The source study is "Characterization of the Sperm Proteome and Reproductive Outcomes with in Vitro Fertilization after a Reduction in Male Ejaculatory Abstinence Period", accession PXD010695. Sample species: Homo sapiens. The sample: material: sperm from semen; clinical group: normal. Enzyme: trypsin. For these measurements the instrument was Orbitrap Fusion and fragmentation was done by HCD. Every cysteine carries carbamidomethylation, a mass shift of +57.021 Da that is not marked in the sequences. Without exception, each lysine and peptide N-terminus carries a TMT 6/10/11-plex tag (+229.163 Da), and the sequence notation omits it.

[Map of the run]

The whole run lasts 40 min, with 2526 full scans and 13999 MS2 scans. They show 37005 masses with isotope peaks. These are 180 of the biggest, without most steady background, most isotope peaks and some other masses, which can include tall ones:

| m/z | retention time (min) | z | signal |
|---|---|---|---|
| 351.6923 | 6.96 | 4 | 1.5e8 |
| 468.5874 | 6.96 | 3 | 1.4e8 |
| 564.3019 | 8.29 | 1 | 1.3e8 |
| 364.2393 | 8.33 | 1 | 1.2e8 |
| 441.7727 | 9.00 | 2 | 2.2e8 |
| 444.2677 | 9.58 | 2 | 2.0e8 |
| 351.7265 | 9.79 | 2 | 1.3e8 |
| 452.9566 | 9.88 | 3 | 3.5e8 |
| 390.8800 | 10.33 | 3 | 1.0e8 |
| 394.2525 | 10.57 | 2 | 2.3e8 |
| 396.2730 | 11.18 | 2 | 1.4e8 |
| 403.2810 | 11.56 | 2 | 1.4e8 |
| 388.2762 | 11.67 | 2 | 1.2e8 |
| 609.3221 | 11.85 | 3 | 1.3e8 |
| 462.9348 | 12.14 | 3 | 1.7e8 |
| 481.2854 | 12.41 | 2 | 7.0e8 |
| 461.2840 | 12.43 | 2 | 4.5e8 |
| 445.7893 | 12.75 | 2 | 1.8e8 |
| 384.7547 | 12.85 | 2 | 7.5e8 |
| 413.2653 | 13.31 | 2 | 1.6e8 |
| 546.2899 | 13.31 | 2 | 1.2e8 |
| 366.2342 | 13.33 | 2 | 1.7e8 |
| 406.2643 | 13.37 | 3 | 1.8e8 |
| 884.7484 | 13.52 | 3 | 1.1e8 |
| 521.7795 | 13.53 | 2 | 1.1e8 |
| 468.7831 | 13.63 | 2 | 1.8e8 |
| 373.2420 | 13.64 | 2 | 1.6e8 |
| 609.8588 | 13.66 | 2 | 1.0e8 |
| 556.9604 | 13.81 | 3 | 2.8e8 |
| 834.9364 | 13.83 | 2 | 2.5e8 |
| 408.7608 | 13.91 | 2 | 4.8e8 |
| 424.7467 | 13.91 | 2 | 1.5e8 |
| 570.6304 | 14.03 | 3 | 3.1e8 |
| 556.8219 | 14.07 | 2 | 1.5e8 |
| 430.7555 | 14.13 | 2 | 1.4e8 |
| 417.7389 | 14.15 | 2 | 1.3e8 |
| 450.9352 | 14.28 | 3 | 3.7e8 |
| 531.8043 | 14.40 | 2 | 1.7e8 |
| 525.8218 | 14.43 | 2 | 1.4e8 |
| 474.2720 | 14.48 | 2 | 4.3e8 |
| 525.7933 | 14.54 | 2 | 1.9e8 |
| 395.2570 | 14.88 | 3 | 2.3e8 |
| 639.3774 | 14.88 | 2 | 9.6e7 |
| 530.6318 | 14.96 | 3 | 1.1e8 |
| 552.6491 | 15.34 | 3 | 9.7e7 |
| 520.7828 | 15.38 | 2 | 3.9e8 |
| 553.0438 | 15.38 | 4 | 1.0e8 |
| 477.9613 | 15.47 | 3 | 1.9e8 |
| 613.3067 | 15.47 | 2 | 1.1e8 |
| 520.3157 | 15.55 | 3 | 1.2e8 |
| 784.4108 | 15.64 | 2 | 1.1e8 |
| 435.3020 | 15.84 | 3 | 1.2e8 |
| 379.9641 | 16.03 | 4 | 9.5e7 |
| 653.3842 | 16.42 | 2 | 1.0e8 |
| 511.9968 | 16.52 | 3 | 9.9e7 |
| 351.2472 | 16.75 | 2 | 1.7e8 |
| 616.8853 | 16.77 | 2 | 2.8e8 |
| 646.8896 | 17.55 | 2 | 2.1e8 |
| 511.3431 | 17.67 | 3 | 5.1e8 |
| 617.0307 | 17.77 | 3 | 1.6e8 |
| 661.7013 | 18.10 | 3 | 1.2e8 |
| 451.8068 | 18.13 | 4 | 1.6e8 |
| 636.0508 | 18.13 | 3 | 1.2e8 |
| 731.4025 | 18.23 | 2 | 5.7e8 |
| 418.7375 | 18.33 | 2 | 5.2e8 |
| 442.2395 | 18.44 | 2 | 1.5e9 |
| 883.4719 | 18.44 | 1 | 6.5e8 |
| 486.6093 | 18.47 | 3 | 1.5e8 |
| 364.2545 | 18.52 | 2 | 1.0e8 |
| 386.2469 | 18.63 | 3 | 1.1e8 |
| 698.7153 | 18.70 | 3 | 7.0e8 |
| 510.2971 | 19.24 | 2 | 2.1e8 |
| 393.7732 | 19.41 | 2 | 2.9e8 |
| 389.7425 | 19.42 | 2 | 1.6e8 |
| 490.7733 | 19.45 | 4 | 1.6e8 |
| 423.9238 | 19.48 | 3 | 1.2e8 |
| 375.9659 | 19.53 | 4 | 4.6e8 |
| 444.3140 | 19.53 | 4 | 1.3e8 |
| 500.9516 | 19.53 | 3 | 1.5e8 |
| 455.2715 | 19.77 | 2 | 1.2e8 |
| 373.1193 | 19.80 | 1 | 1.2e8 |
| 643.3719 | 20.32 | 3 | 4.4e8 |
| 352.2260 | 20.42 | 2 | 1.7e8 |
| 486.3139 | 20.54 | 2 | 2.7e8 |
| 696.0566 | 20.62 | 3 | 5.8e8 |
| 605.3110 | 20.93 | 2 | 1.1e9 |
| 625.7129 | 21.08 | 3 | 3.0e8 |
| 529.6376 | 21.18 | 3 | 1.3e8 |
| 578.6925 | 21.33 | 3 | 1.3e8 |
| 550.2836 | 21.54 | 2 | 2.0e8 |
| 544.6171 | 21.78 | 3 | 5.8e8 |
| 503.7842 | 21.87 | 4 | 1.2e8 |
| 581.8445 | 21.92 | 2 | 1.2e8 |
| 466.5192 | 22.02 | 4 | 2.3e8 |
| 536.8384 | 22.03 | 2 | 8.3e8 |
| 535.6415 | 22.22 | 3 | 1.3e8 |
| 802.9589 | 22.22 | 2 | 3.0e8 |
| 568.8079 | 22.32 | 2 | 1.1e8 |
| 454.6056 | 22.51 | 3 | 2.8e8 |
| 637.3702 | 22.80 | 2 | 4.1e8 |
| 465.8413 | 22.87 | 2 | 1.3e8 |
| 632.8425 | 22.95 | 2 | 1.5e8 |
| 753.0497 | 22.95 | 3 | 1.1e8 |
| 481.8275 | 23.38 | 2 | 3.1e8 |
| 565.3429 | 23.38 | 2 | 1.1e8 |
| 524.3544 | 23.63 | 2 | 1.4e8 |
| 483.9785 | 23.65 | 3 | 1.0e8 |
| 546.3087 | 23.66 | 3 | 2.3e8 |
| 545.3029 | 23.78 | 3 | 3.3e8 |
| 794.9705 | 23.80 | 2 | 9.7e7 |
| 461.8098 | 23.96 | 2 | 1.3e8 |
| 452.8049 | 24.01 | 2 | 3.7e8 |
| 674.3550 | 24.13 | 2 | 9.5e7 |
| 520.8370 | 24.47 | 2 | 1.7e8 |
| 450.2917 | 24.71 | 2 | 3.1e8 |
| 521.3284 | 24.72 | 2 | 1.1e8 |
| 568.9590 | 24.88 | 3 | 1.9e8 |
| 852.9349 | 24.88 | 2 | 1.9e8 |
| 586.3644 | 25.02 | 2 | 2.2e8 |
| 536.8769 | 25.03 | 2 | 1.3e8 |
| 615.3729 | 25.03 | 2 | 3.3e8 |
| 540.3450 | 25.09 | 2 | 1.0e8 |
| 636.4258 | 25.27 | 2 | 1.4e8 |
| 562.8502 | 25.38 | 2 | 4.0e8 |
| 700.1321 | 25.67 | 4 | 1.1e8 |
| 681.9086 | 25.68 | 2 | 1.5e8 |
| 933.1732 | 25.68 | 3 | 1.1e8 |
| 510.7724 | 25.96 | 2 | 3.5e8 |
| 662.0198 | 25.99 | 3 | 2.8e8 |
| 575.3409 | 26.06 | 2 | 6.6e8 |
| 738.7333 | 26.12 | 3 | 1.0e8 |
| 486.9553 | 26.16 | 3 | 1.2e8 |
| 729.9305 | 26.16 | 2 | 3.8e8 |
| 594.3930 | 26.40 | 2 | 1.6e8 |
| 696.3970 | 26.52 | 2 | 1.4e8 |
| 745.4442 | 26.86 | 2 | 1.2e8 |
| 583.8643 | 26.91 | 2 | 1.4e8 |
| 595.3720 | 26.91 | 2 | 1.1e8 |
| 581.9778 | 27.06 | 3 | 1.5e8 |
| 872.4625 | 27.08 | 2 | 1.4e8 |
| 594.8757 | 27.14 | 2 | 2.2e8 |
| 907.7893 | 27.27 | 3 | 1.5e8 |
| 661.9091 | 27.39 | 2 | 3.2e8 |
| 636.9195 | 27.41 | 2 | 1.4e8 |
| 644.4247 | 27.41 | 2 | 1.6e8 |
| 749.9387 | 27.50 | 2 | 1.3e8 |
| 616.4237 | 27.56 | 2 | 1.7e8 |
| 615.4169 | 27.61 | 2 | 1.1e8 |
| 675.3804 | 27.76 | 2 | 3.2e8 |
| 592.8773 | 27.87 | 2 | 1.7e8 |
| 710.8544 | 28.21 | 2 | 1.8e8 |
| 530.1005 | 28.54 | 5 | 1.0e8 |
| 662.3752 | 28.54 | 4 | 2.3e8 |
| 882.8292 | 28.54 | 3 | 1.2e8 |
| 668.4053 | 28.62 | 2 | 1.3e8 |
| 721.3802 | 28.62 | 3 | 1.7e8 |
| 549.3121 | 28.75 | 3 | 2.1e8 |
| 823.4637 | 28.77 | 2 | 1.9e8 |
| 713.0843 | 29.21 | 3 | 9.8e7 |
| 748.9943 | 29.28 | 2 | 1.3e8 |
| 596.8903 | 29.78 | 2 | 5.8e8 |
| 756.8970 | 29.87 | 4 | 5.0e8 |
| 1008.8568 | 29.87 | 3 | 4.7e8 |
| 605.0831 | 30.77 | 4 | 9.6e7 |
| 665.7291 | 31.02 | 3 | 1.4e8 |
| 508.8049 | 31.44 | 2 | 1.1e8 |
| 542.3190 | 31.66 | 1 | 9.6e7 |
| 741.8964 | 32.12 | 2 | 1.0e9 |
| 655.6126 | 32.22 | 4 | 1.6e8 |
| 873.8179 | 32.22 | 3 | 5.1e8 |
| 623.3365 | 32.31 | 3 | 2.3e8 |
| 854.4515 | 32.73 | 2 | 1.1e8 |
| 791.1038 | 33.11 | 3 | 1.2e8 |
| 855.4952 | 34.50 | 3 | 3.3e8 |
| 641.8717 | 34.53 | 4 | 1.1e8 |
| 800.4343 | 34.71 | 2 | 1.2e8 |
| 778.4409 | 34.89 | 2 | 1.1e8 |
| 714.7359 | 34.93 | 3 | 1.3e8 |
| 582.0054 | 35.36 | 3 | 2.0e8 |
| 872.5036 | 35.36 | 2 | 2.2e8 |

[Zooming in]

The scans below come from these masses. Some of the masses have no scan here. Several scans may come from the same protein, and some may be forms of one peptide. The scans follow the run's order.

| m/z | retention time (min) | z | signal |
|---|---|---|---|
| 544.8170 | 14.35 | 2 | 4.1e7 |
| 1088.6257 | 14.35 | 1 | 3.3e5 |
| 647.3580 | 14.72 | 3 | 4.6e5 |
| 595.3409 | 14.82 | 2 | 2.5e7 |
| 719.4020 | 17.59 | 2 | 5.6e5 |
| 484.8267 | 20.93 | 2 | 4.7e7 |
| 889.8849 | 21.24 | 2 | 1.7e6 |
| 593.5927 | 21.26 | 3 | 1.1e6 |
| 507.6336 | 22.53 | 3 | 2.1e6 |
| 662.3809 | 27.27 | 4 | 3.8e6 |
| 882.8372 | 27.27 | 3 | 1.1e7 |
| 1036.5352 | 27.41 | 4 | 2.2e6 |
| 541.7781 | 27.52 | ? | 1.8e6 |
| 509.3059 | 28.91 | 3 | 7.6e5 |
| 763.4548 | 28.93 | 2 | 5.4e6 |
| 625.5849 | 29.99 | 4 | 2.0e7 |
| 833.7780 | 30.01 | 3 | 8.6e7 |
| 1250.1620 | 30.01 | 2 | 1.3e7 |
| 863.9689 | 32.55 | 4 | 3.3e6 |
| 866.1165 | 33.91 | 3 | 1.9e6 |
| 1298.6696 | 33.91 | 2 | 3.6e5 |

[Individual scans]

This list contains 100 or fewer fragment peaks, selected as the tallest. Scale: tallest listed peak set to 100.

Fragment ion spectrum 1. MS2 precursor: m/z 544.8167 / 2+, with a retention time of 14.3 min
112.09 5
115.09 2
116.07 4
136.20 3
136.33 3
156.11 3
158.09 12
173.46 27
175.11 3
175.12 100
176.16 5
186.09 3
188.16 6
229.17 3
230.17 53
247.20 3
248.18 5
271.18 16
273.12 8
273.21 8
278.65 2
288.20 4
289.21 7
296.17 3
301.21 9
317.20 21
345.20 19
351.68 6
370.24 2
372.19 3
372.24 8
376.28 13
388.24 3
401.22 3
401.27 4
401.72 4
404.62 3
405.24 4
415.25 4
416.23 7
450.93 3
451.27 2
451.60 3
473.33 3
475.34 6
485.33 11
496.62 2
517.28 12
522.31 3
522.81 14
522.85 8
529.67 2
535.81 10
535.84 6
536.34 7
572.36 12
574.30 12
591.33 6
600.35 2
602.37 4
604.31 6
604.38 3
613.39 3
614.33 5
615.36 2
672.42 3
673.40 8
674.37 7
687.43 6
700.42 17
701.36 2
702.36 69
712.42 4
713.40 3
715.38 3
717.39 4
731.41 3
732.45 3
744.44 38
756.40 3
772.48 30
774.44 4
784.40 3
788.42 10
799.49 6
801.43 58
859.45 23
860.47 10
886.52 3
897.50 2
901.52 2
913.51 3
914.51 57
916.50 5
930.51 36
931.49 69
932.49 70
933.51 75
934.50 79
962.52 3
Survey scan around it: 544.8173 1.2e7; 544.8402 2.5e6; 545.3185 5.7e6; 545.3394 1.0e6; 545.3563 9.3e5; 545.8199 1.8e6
Peak labels: y1 = 175.12, y2 = 288.20, y5 = 572.36, y6 = 673.40, y7 = 744.44, b1 = 345.20, b2 = 416.23, b3 = 517.28, b4 = 574.30, b5 = 702.36, b6 = 801.43, b7 = 914.51, y1-NH3 = 158.09, y2-NH3 = 271.18, y3-NH3 = 370.24, b6-NH3 = 784.40, a1 = 317.20, a2 = 388.24, a5 = 674.37, a7 = 886.52, p-H2O²⁺ = 535.81, immonium R-NH3 = 112.09, tag ion = 230.17
Candidates, best first: {"DATGQVLR": "near certain"}
From: Cilia- and flagella-associated protein 161 (CFAP161, Q6P656)

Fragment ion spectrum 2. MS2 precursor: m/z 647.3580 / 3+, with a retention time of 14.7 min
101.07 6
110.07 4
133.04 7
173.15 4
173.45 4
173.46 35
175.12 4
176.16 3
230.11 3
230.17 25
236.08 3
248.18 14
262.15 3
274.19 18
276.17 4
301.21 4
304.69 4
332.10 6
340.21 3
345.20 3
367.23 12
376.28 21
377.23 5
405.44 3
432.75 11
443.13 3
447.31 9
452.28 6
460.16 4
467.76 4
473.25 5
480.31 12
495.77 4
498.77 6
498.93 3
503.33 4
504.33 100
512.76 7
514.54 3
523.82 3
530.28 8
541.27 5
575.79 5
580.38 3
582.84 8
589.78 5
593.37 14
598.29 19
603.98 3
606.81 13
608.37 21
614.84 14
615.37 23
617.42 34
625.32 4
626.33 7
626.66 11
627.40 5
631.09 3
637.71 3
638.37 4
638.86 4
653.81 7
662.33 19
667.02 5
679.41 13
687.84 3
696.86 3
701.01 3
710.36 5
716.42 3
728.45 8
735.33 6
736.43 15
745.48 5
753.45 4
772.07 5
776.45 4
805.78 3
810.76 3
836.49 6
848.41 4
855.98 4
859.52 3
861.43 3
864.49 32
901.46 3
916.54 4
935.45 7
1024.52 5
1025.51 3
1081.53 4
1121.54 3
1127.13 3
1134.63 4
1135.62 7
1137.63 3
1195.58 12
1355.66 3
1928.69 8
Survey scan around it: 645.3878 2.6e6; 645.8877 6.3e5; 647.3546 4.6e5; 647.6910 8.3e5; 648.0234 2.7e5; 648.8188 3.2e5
Peak labels: y1 = 376.28, y2 = 447.31, y3 = 504.33, y4 = 617.42, y5 = 745.48, y6 = 859.52, y7 = 916.54, b1 = 367.23, b2 = 480.31, b3 = 608.37, b3²⁺ = 304.69, b4 = 679.41, b4²⁺ = 340.21, b5 = 736.43, b6 = 864.49, b6²⁺ = 432.75, b7 = 1024.52, b7²⁺ = 512.76, b8 = 1081.53, b8²⁺ = 541.27, b9 = 1195.58, b9²⁺ = 598.29, b10²⁺ = 662.33, y5-NH3 = 728.45, y8-NH3²⁺ = 530.28, b9-NH3²⁺ = 589.78, b10-NH3²⁺ = 653.81, a6 = 836.49, int CGN = 332.10, int QCGN = 460.16, immonium Q = 101.07, immonium H = 110.07, immonium C(cam) = 133.04, tag ion = 230.17
Candidates, best first: {"HIQAGQCGNQIGAK": "toss-up", "HLQAGQCGNQIGAK": "toss-up"}
I/L variants: identical fragment masses.
From: Tubulin beta-4B chain (TUBB4B, P68371) (or a close relative)

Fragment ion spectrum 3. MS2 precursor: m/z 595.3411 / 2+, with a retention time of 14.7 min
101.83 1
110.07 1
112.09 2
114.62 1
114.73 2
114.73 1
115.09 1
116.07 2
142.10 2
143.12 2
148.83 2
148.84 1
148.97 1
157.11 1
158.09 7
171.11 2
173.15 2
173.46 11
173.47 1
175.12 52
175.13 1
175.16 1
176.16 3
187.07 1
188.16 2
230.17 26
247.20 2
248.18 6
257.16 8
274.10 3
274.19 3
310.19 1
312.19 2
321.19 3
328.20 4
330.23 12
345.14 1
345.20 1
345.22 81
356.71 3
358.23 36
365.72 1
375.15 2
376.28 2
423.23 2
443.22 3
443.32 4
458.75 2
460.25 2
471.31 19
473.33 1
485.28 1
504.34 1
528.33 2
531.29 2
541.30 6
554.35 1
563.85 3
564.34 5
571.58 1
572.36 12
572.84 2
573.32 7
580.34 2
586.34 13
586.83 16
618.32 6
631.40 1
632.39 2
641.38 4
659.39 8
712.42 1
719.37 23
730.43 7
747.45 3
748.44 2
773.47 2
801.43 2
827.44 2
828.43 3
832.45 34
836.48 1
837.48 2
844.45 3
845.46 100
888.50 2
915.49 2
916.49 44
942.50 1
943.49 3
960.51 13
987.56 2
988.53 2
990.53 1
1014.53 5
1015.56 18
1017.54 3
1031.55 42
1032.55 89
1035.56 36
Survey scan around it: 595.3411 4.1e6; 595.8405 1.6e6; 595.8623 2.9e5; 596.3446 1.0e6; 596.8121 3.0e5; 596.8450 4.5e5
Peak labels: y1 = 175.12, y2 = 274.19, y3 = 345.22, y4 = 460.25, y5 = 531.29, y6 = 618.32, y7 = 719.37, y8 = 832.45, b1 = 358.23, b2 = 471.31, b3 = 572.36, b4 = 659.39, b5 = 730.43, b6 = 845.46, b7 = 916.49, b8 = 1015.56, y1-H2O = 157.11, y1-NH3 = 158.09, y2-NH3 = 257.16, y3-NH3 = 328.20, y4-NH3 = 443.22, b3-H2O = 554.35, b4-H2O = 641.38, b5-H2O = 712.42, b6-H2O = 827.44, b6-NH3 = 828.43, a1 = 330.23, a2 = 443.32, a4 = 631.40, a7 = 888.50, p-H2O²⁺ = 586.34, p-NH3²⁺ = 586.83, int AV-CO = 143.12, int AV = 171.11, int AD = 187.07, int SAD = 274.10, int SADA = 345.14, int TSAD = 375.15, immonium R-NH3 = 112.09, tag ion = 230.17
Candidates, best first: {"QITSADAVR": "near certain"}
From: Echinoderm microtubule-associated protein-like 2 (EML2, O95834)

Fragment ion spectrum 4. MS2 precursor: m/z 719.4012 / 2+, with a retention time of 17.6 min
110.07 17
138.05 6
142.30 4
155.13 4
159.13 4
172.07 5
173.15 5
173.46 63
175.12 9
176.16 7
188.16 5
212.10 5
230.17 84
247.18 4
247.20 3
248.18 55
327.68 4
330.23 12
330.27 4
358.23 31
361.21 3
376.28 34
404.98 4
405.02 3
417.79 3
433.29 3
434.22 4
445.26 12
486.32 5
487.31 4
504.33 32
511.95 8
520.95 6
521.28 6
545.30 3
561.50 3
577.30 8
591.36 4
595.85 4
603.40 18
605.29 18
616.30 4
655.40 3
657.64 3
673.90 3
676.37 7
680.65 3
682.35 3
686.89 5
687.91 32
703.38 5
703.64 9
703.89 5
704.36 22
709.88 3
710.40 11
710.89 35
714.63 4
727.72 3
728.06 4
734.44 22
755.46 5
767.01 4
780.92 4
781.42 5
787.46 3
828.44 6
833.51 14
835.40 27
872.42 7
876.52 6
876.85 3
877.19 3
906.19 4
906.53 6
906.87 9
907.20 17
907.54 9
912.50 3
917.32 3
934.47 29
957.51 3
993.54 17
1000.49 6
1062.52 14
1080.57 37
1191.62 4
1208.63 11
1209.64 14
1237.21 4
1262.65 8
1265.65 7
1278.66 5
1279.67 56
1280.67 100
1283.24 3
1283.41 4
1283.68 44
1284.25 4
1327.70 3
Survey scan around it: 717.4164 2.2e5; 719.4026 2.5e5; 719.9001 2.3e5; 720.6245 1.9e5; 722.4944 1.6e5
Peak labels: y1 = 376.28, y2 = 504.33, y3 = 603.40, y4 = 734.44, y5 = 833.51, y6 = 993.54, y7 = 1080.57, b1 = 358.23, b2 = 445.26, b3 = 605.29, b4 = 704.36, b5 = 835.40, b6 = 934.47, b7 = 1062.52, y2-H2O = 486.32, y2-NH3 = 487.31, a1 = 330.23, a3 = 577.30, a4 = 676.37, p-H2O²⁺ = 710.40, p-NH3²⁺ = 710.89, tag ion = 230.17
Candidates, best first: {"QSCVMVQK": "near certain"}
From: Unconventional myosin-Vc (MYO5C, Q9NQX4)

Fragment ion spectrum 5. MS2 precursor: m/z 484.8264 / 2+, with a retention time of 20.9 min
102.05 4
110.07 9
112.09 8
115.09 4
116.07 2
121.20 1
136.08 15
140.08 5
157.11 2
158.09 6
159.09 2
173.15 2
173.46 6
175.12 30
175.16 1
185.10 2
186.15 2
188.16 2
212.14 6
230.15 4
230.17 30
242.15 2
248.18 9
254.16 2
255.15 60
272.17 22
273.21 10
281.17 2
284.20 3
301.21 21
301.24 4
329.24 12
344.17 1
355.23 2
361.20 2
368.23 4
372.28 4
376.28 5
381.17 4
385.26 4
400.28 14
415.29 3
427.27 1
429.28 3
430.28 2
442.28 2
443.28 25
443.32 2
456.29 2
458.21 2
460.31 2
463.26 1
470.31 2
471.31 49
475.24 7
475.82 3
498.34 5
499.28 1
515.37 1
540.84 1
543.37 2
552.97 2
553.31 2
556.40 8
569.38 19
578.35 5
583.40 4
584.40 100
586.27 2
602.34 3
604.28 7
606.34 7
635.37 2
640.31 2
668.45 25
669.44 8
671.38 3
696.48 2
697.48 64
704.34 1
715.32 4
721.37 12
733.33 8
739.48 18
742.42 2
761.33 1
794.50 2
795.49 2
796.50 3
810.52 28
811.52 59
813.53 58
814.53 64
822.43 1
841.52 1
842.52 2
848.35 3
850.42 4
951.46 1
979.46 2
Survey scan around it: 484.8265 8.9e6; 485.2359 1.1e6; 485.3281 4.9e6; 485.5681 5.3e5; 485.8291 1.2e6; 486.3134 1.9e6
Peak labels: y1 = 175.12, y2 = 272.17, y3 = 385.26, y4 = 498.34, y5 = 569.38, y6 = 668.45, b1 = 301.21, b2 = 400.28, b3 = 471.31, b4 = 584.40, b5 = 697.48, y1-H2O = 157.11, y1-NH3 = 158.09, y2-H2O = 254.16, y2-NH3 = 255.15, y3-NH3 = 368.23, a1 = 273.21, a2 = 372.28, a3 = 443.32, a4 = 556.40, p-H2O²⁺ = 475.82, int VAI = 284.20, immonium R-NH3 = 112.09, tag ion = 230.17
Candidates, best first: {"AVAIIPR": "near certain"}
From: Radial spoke head protein 9 homolog (RSPH9, Q9H1X1)

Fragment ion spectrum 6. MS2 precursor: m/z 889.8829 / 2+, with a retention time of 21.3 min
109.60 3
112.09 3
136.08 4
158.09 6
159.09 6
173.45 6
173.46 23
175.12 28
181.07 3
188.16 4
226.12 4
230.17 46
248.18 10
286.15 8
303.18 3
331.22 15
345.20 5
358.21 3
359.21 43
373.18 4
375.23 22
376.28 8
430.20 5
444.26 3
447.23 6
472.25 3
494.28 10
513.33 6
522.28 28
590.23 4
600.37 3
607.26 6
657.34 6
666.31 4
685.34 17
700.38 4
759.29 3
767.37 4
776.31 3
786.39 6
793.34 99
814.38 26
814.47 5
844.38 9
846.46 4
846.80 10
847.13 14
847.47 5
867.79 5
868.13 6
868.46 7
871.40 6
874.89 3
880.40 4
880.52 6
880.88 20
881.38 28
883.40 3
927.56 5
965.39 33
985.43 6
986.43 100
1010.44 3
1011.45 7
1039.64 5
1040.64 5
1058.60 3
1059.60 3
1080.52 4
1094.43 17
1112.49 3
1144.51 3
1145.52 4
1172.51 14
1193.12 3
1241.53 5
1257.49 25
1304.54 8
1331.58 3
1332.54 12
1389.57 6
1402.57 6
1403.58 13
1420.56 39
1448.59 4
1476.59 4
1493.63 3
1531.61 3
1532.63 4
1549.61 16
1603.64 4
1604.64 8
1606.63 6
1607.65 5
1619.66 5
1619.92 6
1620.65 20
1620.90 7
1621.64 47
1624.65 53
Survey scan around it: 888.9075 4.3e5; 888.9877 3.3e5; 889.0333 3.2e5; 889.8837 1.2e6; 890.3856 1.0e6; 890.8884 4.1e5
Peak labels: y1 = 175.12, y2 = 303.18, y4 = 447.23, y5 = 607.26, y6 = 793.34, y8 = 965.39, y9 = 1094.43, y10 = 1257.49, y11 = 1420.56, b1 = 359.21, b2 = 522.28, b3 = 685.34, b4 = 814.38, b5 = 871.40, b6 = 986.43, b7 = 1172.51, b8 = 1332.54, b9 = 1389.57, b10 = 1476.59, y1-NH3 = 158.09, y2-NH3 = 286.15, y3-NH3 = 373.18, y4-NH3 = 430.20, y5-NH3 = 590.23, y6-NH3 = 776.31, a1 = 331.22, a2 = 494.28, a3 = 657.34, a4 = 786.39, a7 = 1144.51, a8 = 1304.54, a10 = 1448.59, p-H2O²⁺ = 880.88, immonium R-NH3 = 112.09, immonium Y = 136.08, immonium W = 159.09, tag ion = 230.17, p-H2O²⁺ isotope = 881.38, a7 isotope = 1145.52
Candidates, best first: {"EYYEGDWCGSQR": "near certain"}
From: MORN repeat-containing protein 3 (MORN3, Q6PF18)

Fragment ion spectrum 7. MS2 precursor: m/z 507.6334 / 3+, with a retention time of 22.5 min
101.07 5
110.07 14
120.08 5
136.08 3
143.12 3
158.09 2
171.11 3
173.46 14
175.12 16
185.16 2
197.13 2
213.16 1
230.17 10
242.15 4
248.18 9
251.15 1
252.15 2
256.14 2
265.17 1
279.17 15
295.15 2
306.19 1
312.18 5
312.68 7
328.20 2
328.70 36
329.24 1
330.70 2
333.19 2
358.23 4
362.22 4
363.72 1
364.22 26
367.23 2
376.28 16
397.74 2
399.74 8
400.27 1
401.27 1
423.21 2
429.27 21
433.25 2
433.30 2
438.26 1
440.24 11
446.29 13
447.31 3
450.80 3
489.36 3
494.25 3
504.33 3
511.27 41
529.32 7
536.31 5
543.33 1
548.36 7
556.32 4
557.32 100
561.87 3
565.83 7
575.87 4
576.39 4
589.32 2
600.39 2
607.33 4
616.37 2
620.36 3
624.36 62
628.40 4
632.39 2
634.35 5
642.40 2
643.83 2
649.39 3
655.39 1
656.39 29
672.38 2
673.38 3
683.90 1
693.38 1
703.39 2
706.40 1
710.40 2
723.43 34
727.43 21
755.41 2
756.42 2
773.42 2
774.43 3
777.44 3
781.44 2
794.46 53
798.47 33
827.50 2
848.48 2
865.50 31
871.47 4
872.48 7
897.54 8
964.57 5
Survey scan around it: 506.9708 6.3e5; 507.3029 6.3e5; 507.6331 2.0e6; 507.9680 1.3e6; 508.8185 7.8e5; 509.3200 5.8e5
Peak labels: y1 = 175.12, y2 = 312.18, y3 = 440.24, y4 = 511.27, y4²⁺ = 256.14, y5 = 624.36, y5²⁺ = 312.68, y6 = 723.43, y6²⁺ = 362.22, y7 = 794.46, y7²⁺ = 397.74, y8 = 865.50, y8²⁺ = 433.25, y9 = 964.57, b2 = 358.23, b3 = 429.27, b4 = 557.32, b5 = 656.39, b6 = 727.43, b7 = 798.47, b8 = 897.54, y1-NH3 = 158.09, y2-NH3 = 295.15, y3-NH3 = 423.21, y4-NH3 = 494.25, y5-NH3 = 607.33, y6-NH3 = 706.40, y7-NH3 = 777.44, y8-NH3 = 848.48, b6-NH3 = 710.40, b7-NH3 = 781.44, a3 = 401.27, a5 = 628.40, int VA-CO = 143.12, int VA = 171.11, int VL-CO = 185.16, int VL = 213.16, int VAA = 242.15, immonium Q = 101.07, immonium H = 110.07, tag ion = 230.17
Candidates, best first: {"GAAQVAAVLAQHR": "near certain"}
From: Sharpin (SHARPIN, Q9H0F6)

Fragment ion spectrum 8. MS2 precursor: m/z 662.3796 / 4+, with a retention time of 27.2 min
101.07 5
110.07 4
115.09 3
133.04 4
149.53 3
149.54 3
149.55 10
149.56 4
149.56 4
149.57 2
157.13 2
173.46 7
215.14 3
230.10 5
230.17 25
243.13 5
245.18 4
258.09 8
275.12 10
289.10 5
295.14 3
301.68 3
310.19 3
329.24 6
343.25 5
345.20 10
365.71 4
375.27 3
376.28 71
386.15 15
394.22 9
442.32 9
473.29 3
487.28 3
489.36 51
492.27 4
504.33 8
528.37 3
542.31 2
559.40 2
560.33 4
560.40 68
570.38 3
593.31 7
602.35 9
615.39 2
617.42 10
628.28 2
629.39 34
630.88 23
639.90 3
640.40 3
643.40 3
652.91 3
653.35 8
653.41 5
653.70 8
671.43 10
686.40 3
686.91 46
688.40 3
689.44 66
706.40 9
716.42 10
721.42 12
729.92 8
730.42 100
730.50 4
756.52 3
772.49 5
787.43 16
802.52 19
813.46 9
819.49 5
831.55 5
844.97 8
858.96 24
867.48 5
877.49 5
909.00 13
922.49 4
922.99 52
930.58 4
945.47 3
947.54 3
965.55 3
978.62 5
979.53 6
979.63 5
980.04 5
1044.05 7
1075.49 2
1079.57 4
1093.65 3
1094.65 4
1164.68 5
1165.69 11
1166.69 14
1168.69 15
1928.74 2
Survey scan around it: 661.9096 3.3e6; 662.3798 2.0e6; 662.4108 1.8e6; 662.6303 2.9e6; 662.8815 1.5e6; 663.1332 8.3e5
Peak labels: y1 = 376.28, y2 = 489.36, y2²⁺ = 245.18, y3 = 560.40, y4 = 689.44, y5 = 802.52, y6 = 930.58, b1 = 329.24, b2 = 442.32, b3 = 602.35, b5 = 787.43, b7²⁺ = 629.39, b8²⁺ = 686.91, b11²⁺ = 858.96, b12²⁺ = 922.99, b13²⁺ = 979.53, b14²⁺ = 1044.05, b15²⁺ = 1079.57, y4-H2O = 671.43, b9-H2O²⁺ = 721.42, int LE-CO = 215.14, int PC-CO = 230.10, int LE = 243.13, int PC = 258.09, int CQ = 289.10, int PCQ = 386.15, int KD = 473.29, int GLK = 528.37, int KDS-H2O = 542.31, int KDS = 560.33, int PCQLE = 628.28, int GLKD = 643.40, immonium Q = 101.07, immonium C(cam) = 133.04, tag ion = 230.17
Candidates, best first: {"VLCQGLKDSPCQLEALK": "near certain"}
From: Ribonuclease inhibitor (RNH1, P13489)
Probable co-eluting peptide: DFTILQK [z=2] - b2 = 492.27, y2 = 504.33, b3 = 593.31, y3 = 617.42, b4 = 706.40, y4 = 730.50, y5 = 831.55, b6 = 947.54, y6 = 978.62

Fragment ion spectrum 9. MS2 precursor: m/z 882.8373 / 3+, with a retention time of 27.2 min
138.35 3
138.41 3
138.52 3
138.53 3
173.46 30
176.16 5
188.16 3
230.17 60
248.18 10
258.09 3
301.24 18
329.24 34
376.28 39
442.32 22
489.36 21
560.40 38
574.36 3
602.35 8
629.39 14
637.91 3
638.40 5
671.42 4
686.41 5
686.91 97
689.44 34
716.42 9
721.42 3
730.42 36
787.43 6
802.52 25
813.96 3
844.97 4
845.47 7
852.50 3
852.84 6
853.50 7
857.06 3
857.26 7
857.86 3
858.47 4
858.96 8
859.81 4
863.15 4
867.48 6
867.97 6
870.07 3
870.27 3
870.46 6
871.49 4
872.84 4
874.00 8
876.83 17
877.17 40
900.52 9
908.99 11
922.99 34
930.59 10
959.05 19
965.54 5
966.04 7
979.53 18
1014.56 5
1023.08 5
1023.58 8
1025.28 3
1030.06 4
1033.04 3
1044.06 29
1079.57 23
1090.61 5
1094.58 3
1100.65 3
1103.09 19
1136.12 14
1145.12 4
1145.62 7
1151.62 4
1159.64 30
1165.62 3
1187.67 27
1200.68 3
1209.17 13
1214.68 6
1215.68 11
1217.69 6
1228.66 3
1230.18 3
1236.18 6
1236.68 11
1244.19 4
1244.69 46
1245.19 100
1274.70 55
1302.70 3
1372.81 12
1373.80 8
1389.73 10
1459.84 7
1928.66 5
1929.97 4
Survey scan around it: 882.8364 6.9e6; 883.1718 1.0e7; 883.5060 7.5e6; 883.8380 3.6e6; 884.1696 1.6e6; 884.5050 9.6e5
The same neutral mass as scan 8, at another charge and at about the same time. The peaks in common include scan 8's b14²⁺, b15²⁺, y1, y2, y3, y4, y5 and y6.
Peak labels: y1 = 376.28, y2 = 489.36, y3 = 560.40, y4 = 689.44, y5 = 802.52, y6 = 930.59, y7 = 1090.61, y8 = 1187.67, y9 = 1274.70, y10 = 1389.73, y11²⁺ = 874.00, y13²⁺ = 959.05, y14²⁺ = 1023.08, y15²⁺ = 1103.09, y16²⁺ = 1159.64, b1 = 329.24, b2 = 442.32, b3 = 602.35, b4 = 730.42, b5 = 787.43, b6 = 900.52, b7²⁺ = 629.39, b8 = 1372.81, b8²⁺ = 686.91, b9 = 1459.84, b11²⁺ = 858.96, b12²⁺ = 922.99, b13²⁺ = 979.53, b14²⁺ = 1044.06, b15²⁺ = 1079.57, b16²⁺ = 1136.12, y4-H2O = 671.42, y14-NH3²⁺ = 1014.56, y15-NH3²⁺ = 1094.58, b9-H2O²⁺ = 721.42, a1 = 301.24, a3 = 574.36, p-H2O³⁺ = 876.83, p-NH3³⁺ = 877.17, int PC = 258.09, tag ion = 230.17, y14²⁺ isotope = 1023.58
Candidates, best first: {"VLCQGLKDSPCQLEALK": "near certain"}
From: Ribonuclease inhibitor (RNH1, P13489)

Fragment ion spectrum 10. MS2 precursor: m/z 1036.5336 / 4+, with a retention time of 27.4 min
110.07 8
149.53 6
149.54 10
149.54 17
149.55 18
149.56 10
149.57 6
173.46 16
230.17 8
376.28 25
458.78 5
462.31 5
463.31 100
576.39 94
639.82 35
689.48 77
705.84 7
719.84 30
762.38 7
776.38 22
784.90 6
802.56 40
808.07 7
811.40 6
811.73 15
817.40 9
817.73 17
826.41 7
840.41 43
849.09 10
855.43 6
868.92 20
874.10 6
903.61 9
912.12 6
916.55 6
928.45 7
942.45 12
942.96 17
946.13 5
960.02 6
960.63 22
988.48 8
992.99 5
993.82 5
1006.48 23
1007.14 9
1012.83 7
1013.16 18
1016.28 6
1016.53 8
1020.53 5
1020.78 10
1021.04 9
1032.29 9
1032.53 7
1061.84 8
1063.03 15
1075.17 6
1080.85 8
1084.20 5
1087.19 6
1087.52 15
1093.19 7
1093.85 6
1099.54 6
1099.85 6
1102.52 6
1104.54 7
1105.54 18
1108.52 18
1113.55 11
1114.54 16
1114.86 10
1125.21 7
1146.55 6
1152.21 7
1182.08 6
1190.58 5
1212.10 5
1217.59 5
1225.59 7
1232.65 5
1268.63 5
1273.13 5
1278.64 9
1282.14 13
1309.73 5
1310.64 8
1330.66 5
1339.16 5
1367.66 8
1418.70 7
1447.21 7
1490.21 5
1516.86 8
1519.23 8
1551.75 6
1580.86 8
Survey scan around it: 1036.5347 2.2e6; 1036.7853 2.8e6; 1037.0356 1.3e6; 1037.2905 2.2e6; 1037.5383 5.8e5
Peak labels: y1 = 376.28, y2 = 463.31, y3 = 576.39, y4 = 689.48, y5 = 802.56, y6 = 903.61, y7 = 960.63, y15 = 1580.86, y23²⁺ = 1232.65, b4 = 916.55, b4²⁺ = 458.78, b7 = 1278.64, b7²⁺ = 639.82, b8²⁺ = 719.84, b9 = 1551.75, b9²⁺ = 776.38, b10²⁺ = 840.41, b11²⁺ = 868.92, b12²⁺ = 942.45, b13²⁺ = 1006.48, b14²⁺ = 1063.03, b15²⁺ = 1113.55, b16²⁺ = 1182.08, b17²⁺ = 1225.59, b17³⁺ = 817.40, b18²⁺ = 1282.14, b19³⁺ = 874.10, b20²⁺ = 1339.16, b21²⁺ = 1367.66, b21³⁺ = 912.12, b24²⁺ = 1490.21, b24³⁺ = 993.82, b25³⁺ = 1012.83, b26³⁺ = 1061.84, b27³⁺ = 1080.85, b29³⁺ = 1152.21, y15-CH4SO = 1516.86, b15-H2O²⁺ = 1104.54, b18-H2O²⁺ = 1273.13, p-CH4SO⁴⁺ = 1020.53, p-NH3⁴⁺ = 1032.29, immonium H = 110.07, tag ion = 230.17, b17³⁺ isotope = 817.73, b12²⁺ isotope = 942.96, b25³⁺ isotope = 1013.16, p-CH4SO⁴⁺ isotope = 1020.78, p-CH4SO⁴⁺ 2nd isotope = 1021.04, p-NH3⁴⁺ isotope = 1032.53
Candidates, best first: {"KEAESCDCLQGFQLTHSLGGGTGSGM(ox)GTLLISK": "likely", "KEAESCDCLQGFQLTHSLGGGTGSGM(ox)GTLLLSK": "long shot"}
I/L variants: identical fragment masses.
From: Tubulin beta-4B chain (TUBB4B, P68371) (or a close relative)

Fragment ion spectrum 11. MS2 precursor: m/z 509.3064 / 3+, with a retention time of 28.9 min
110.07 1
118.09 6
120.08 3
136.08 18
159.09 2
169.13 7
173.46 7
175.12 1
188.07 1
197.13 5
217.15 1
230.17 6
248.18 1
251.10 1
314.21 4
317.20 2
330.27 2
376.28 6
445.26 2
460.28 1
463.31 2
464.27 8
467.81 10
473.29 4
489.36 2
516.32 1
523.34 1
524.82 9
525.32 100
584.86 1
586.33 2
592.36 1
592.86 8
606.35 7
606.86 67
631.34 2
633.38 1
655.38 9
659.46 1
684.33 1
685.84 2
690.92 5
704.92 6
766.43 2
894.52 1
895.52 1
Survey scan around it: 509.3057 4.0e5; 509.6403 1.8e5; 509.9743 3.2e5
Peak labels: y1 = 118.09, y2 = 217.15, y3 = 314.21, b1 = 317.20, b2 = 464.27, b4²⁺ = 467.81, b5²⁺ = 525.32, b6²⁺ = 606.86, b7²⁺ = 655.38, b8²⁺ = 704.92, b5-H2O²⁺ = 516.32, int PV-CO = 169.13, int PV = 197.13, int KD = 473.29, immonium F = 120.08, immonium Y = 136.08, tag ion = 230.17
Candidates, best first: {"SFIKDYPVV": "near certain"}
From: Alpha-enolase (ENO1, P06733)

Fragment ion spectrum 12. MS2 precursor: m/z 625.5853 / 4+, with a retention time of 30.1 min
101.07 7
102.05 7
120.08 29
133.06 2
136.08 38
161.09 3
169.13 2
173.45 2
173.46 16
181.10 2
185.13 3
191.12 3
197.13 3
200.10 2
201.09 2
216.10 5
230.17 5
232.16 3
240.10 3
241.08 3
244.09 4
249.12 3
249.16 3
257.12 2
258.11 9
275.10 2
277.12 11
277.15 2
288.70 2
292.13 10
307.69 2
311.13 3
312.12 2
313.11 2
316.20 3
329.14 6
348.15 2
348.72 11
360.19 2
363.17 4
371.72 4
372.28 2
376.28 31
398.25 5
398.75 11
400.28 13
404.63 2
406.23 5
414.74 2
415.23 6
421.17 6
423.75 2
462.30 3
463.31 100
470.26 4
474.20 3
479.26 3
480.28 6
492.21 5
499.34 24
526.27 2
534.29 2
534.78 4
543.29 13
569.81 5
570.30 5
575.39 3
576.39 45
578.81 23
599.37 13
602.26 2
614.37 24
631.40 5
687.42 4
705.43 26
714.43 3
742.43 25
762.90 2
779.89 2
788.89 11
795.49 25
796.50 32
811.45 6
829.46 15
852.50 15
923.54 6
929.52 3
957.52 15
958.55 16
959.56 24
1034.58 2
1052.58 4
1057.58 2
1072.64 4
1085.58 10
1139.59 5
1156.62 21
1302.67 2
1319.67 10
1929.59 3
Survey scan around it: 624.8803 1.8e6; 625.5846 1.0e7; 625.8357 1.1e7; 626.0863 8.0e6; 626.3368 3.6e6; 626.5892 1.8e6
Peak labels: y1 = 376.28, y2 = 463.31, y2²⁺ = 232.16, y3 = 576.39, y3²⁺ = 288.70, y4 = 705.43, y5 = 852.50, y6 = 923.54, y7 = 1052.58, b2 = 400.28, b3 = 499.34, b4 = 614.37, b5 = 742.43, b6 = 829.46, b7 = 957.52, b8 = 1085.58, b9 = 1156.62, b10 = 1319.67, y4-H2O = 687.42, y7-H2O = 1034.58, y11-H2O²⁺ = 762.90, b6-H2O = 811.45, b9-NH3 = 1139.59, a2 = 372.28, a5 = 714.43, a7 = 929.52, a8 = 1057.58, int QA = 200.10, int EA = 201.09, int QS = 216.10, int QE-H2O = 240.10, int DQ = 244.09, int FE-CO = 249.12, int QQ = 257.12, int QE = 258.11, int FE = 277.12, int YQ = 292.13, int QEA-H2O = 311.13, int QEA = 329.14, int EAF = 348.15, int QAY = 363.17, int YQE = 421.17, int AYQE = 492.21, immonium Q = 101.07, immonium E = 102.05, immonium F = 120.08, immonium Y = 136.08, tag ion = 230.17
Candidates, best first: {"GIVDQSQQAYQEAFEISK": "near certain"}
From: 14-3-3 protein zeta/delta (YWHAZ, P63104)

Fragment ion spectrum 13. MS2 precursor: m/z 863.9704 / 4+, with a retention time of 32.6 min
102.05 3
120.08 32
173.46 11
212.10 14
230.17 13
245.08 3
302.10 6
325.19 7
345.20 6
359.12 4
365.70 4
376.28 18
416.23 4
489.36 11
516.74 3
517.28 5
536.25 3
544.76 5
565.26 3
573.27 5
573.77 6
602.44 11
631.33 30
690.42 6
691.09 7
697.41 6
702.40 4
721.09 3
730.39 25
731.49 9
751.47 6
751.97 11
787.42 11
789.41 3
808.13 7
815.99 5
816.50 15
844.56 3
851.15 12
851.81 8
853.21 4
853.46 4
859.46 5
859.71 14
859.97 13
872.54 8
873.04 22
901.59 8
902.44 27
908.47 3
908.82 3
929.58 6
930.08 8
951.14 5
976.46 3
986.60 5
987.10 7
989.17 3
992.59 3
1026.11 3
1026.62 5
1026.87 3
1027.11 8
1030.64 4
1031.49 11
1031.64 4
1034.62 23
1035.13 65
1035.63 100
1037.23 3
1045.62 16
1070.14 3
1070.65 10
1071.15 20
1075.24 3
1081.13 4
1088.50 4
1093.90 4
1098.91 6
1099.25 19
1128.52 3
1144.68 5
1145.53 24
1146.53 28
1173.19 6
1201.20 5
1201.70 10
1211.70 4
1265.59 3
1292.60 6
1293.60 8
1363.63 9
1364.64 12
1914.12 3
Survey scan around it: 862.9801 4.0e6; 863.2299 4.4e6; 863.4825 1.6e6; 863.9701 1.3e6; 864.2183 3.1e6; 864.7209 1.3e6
Peak labels: none made
Candidates, best first: no reliable match

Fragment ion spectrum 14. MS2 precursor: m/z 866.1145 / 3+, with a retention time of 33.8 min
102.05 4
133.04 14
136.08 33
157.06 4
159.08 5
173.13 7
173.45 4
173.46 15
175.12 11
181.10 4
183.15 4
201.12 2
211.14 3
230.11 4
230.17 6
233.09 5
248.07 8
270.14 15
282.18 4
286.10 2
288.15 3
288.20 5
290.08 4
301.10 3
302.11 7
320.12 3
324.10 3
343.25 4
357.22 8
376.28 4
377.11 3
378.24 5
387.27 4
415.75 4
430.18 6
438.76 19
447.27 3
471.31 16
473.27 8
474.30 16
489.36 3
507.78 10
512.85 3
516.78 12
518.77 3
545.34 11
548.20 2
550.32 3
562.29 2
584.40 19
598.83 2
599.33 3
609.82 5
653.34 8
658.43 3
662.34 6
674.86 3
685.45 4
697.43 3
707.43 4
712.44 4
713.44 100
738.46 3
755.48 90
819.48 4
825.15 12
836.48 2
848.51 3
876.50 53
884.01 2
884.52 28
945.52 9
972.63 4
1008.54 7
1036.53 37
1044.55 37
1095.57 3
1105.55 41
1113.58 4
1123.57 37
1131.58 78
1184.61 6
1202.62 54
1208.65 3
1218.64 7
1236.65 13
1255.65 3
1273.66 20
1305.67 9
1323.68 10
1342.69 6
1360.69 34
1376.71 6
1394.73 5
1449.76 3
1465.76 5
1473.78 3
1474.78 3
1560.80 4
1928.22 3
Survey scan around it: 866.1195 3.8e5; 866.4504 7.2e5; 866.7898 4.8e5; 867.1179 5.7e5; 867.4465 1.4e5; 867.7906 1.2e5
Peak labels: y1 = 175.12, y2 = 288.20, y3 = 387.27, y4 = 474.30, y5 = 545.34, y6 = 658.43, y7 = 755.48, y7²⁺ = 378.24, y8 = 884.52, y9 = 1044.55, y10 = 1131.58, y11 = 1202.62, y12 = 1273.66, y13 = 1360.69, y14 = 1473.78, y15 = 1560.80, b1 = 343.25, b2 = 471.31, b3 = 584.40, b4 = 713.44, b5 = 876.50, b6 = 1036.53, b7 = 1123.57, b8 = 1236.65, b9 = 1323.68, b10 = 1394.73, b11 = 1465.76, y7-NH3 = 738.46, y10-H2O = 1113.58, y11-H2O = 1184.61, y12-H2O = 1255.65, y13-H2O = 1342.69, b7-H2O = 1105.55, b8-H2O = 1218.64, b9-H2O = 1305.67, b10-H2O = 1376.71, a4 = 685.45, a6 = 1008.54, a7 = 1095.57, a8 = 1208.65, int SA = 159.08, int SL-CO = 173.13, int PL-CO = 183.15, int SL = 201.12, int PL = 211.14, int SAA = 230.11, int CS = 248.07, int SLS-H2O = 270.14, int PLA = 282.18, int SLS = 288.15, int CE = 290.08, int YC = 324.10, int SCE = 377.11, immonium E = 102.05, immonium C(cam) = 133.04, immonium Y = 136.08, tag ion = 230.17, y14 isotope = 1474.78
Candidates, best first: {"LQLEYCSLSAASCEPLASVLR": "near certain"}
From: Ribonuclease inhibitor (RNH1, P13489)

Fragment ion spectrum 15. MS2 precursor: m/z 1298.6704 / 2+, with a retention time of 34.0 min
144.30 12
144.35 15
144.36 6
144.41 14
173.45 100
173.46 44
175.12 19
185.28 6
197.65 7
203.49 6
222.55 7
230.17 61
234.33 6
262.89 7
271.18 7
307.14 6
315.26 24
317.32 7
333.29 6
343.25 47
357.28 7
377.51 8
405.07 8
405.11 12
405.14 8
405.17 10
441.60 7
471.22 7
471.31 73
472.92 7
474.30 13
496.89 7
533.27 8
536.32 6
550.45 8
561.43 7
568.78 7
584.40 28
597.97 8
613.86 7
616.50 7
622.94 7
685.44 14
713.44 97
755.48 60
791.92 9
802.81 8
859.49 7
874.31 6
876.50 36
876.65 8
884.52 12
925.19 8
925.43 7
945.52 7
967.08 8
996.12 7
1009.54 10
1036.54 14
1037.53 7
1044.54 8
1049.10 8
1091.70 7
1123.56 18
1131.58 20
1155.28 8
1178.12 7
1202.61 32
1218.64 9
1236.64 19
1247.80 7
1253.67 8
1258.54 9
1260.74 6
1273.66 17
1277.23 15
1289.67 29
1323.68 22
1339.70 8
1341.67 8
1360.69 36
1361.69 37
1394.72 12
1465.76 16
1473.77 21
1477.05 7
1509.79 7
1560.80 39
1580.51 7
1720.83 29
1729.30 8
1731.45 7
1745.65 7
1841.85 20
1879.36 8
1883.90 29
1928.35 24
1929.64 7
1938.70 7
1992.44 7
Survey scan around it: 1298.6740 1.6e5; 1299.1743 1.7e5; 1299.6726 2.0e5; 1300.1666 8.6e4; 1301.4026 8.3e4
The same neutral mass as scan 14, in a different charge state and at about the same time. Shared peaks include scan 14's y8, y9, y10, y11, y12, y13, y14 and y15.
Peak labels: y1 = 175.12, y4 = 474.30, y7 = 755.48, y8 = 884.52, y9 = 1044.54, y10 = 1131.58, y11 = 1202.61, y12 = 1273.66, y13 = 1360.69, y14 = 1473.77, y15 = 1560.80, y16 = 1720.83, y17 = 1883.90, b1 = 343.25, b2 = 471.31, b3 = 584.40, b4 = 713.44, b5 = 876.50, b6 = 1036.54, b7 = 1123.56, b8 = 1236.64, b9 = 1323.68, b10 = 1394.72, b11 = 1465.76, b14 = 1841.85, y2-NH3 = 271.18, b5-NH3 = 859.49, b8-H2O = 1218.64, a1 = 315.26, a4 = 685.44, p-H2O²⁺ = 1289.67, tag ion = 230.17, y13 isotope = 1361.69
Candidates, best first: {"LQLEYCSLSAASCEPLASVLR": "near certain"}
From: Ribonuclease inhibitor (RNH1, P13489)

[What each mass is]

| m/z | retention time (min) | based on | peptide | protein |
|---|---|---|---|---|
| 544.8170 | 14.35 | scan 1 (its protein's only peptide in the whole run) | DATGQVLR | CFAP161 (rests on one peptide) |
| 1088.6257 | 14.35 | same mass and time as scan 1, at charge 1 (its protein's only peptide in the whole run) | DATGQVLR | CFAP161 (rests on one peptide) |
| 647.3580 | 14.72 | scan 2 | HIQAGQCGNQIGAK (I or L uncertain) | TUBB4B (or a close relative) |
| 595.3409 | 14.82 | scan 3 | QITSADAVR | EML2 |
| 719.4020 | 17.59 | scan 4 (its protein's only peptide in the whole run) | QSCVMVQK | MYO5C (rests on one peptide) |
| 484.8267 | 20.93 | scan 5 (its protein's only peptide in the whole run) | AVAIIPR | RSPH9 (rests on one peptide) |
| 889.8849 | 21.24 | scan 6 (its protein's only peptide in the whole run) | EYYEGDWCGSQR | MORN3 (rests on one peptide) |
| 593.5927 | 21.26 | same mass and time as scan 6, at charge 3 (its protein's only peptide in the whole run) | EYYEGDWCGSQR | MORN3 (rests on one peptide) |
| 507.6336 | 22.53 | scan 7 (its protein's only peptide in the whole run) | GAAQVAAVLAQHR | SHARPIN (rests on one peptide) |
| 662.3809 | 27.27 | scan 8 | VLCQGLKDSPCQLEALK | RNH1 |
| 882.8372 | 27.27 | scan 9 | VLCQGLKDSPCQLEALK | RNH1 |
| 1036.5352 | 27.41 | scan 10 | KEAESCDCLQGFQLTHSLGGGTGSGM(ox)GTLLISK (I or L uncertain) | TUBB4B (or a close relative) |
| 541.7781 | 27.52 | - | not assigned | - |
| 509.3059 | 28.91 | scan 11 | SFIKDYPVV | ENO1 |
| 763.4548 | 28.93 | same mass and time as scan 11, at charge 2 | SFIKDYPVV | ENO1 |
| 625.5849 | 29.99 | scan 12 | GIVDQSQQAYQEAFEISK | YWHAZ |
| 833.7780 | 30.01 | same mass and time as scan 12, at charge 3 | GIVDQSQQAYQEAFEISK | YWHAZ |
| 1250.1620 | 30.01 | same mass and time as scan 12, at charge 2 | GIVDQSQQAYQEAFEISK | YWHAZ |
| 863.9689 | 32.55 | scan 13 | not assigned | - |
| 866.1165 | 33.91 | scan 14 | LQLEYCSLSAASCEPLASVLR | RNH1 |
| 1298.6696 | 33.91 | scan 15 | LQLEYCSLSAASCEPLASVLR | RNH1 |

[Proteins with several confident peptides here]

- Scans 2 and 10: 2 peptides of Tubulin beta-4B chain (TUBB4B, P68371). These scans cover residues 6-19 and 122-154 of its 445 residues. Each could also come from a close relative.
- Scans 8, 9, 14 and 15: 2 peptides of Ribonuclease inhibitor (RNH1, P13489). These scans cover residues 147-167 and 189-205 of its 461 residues.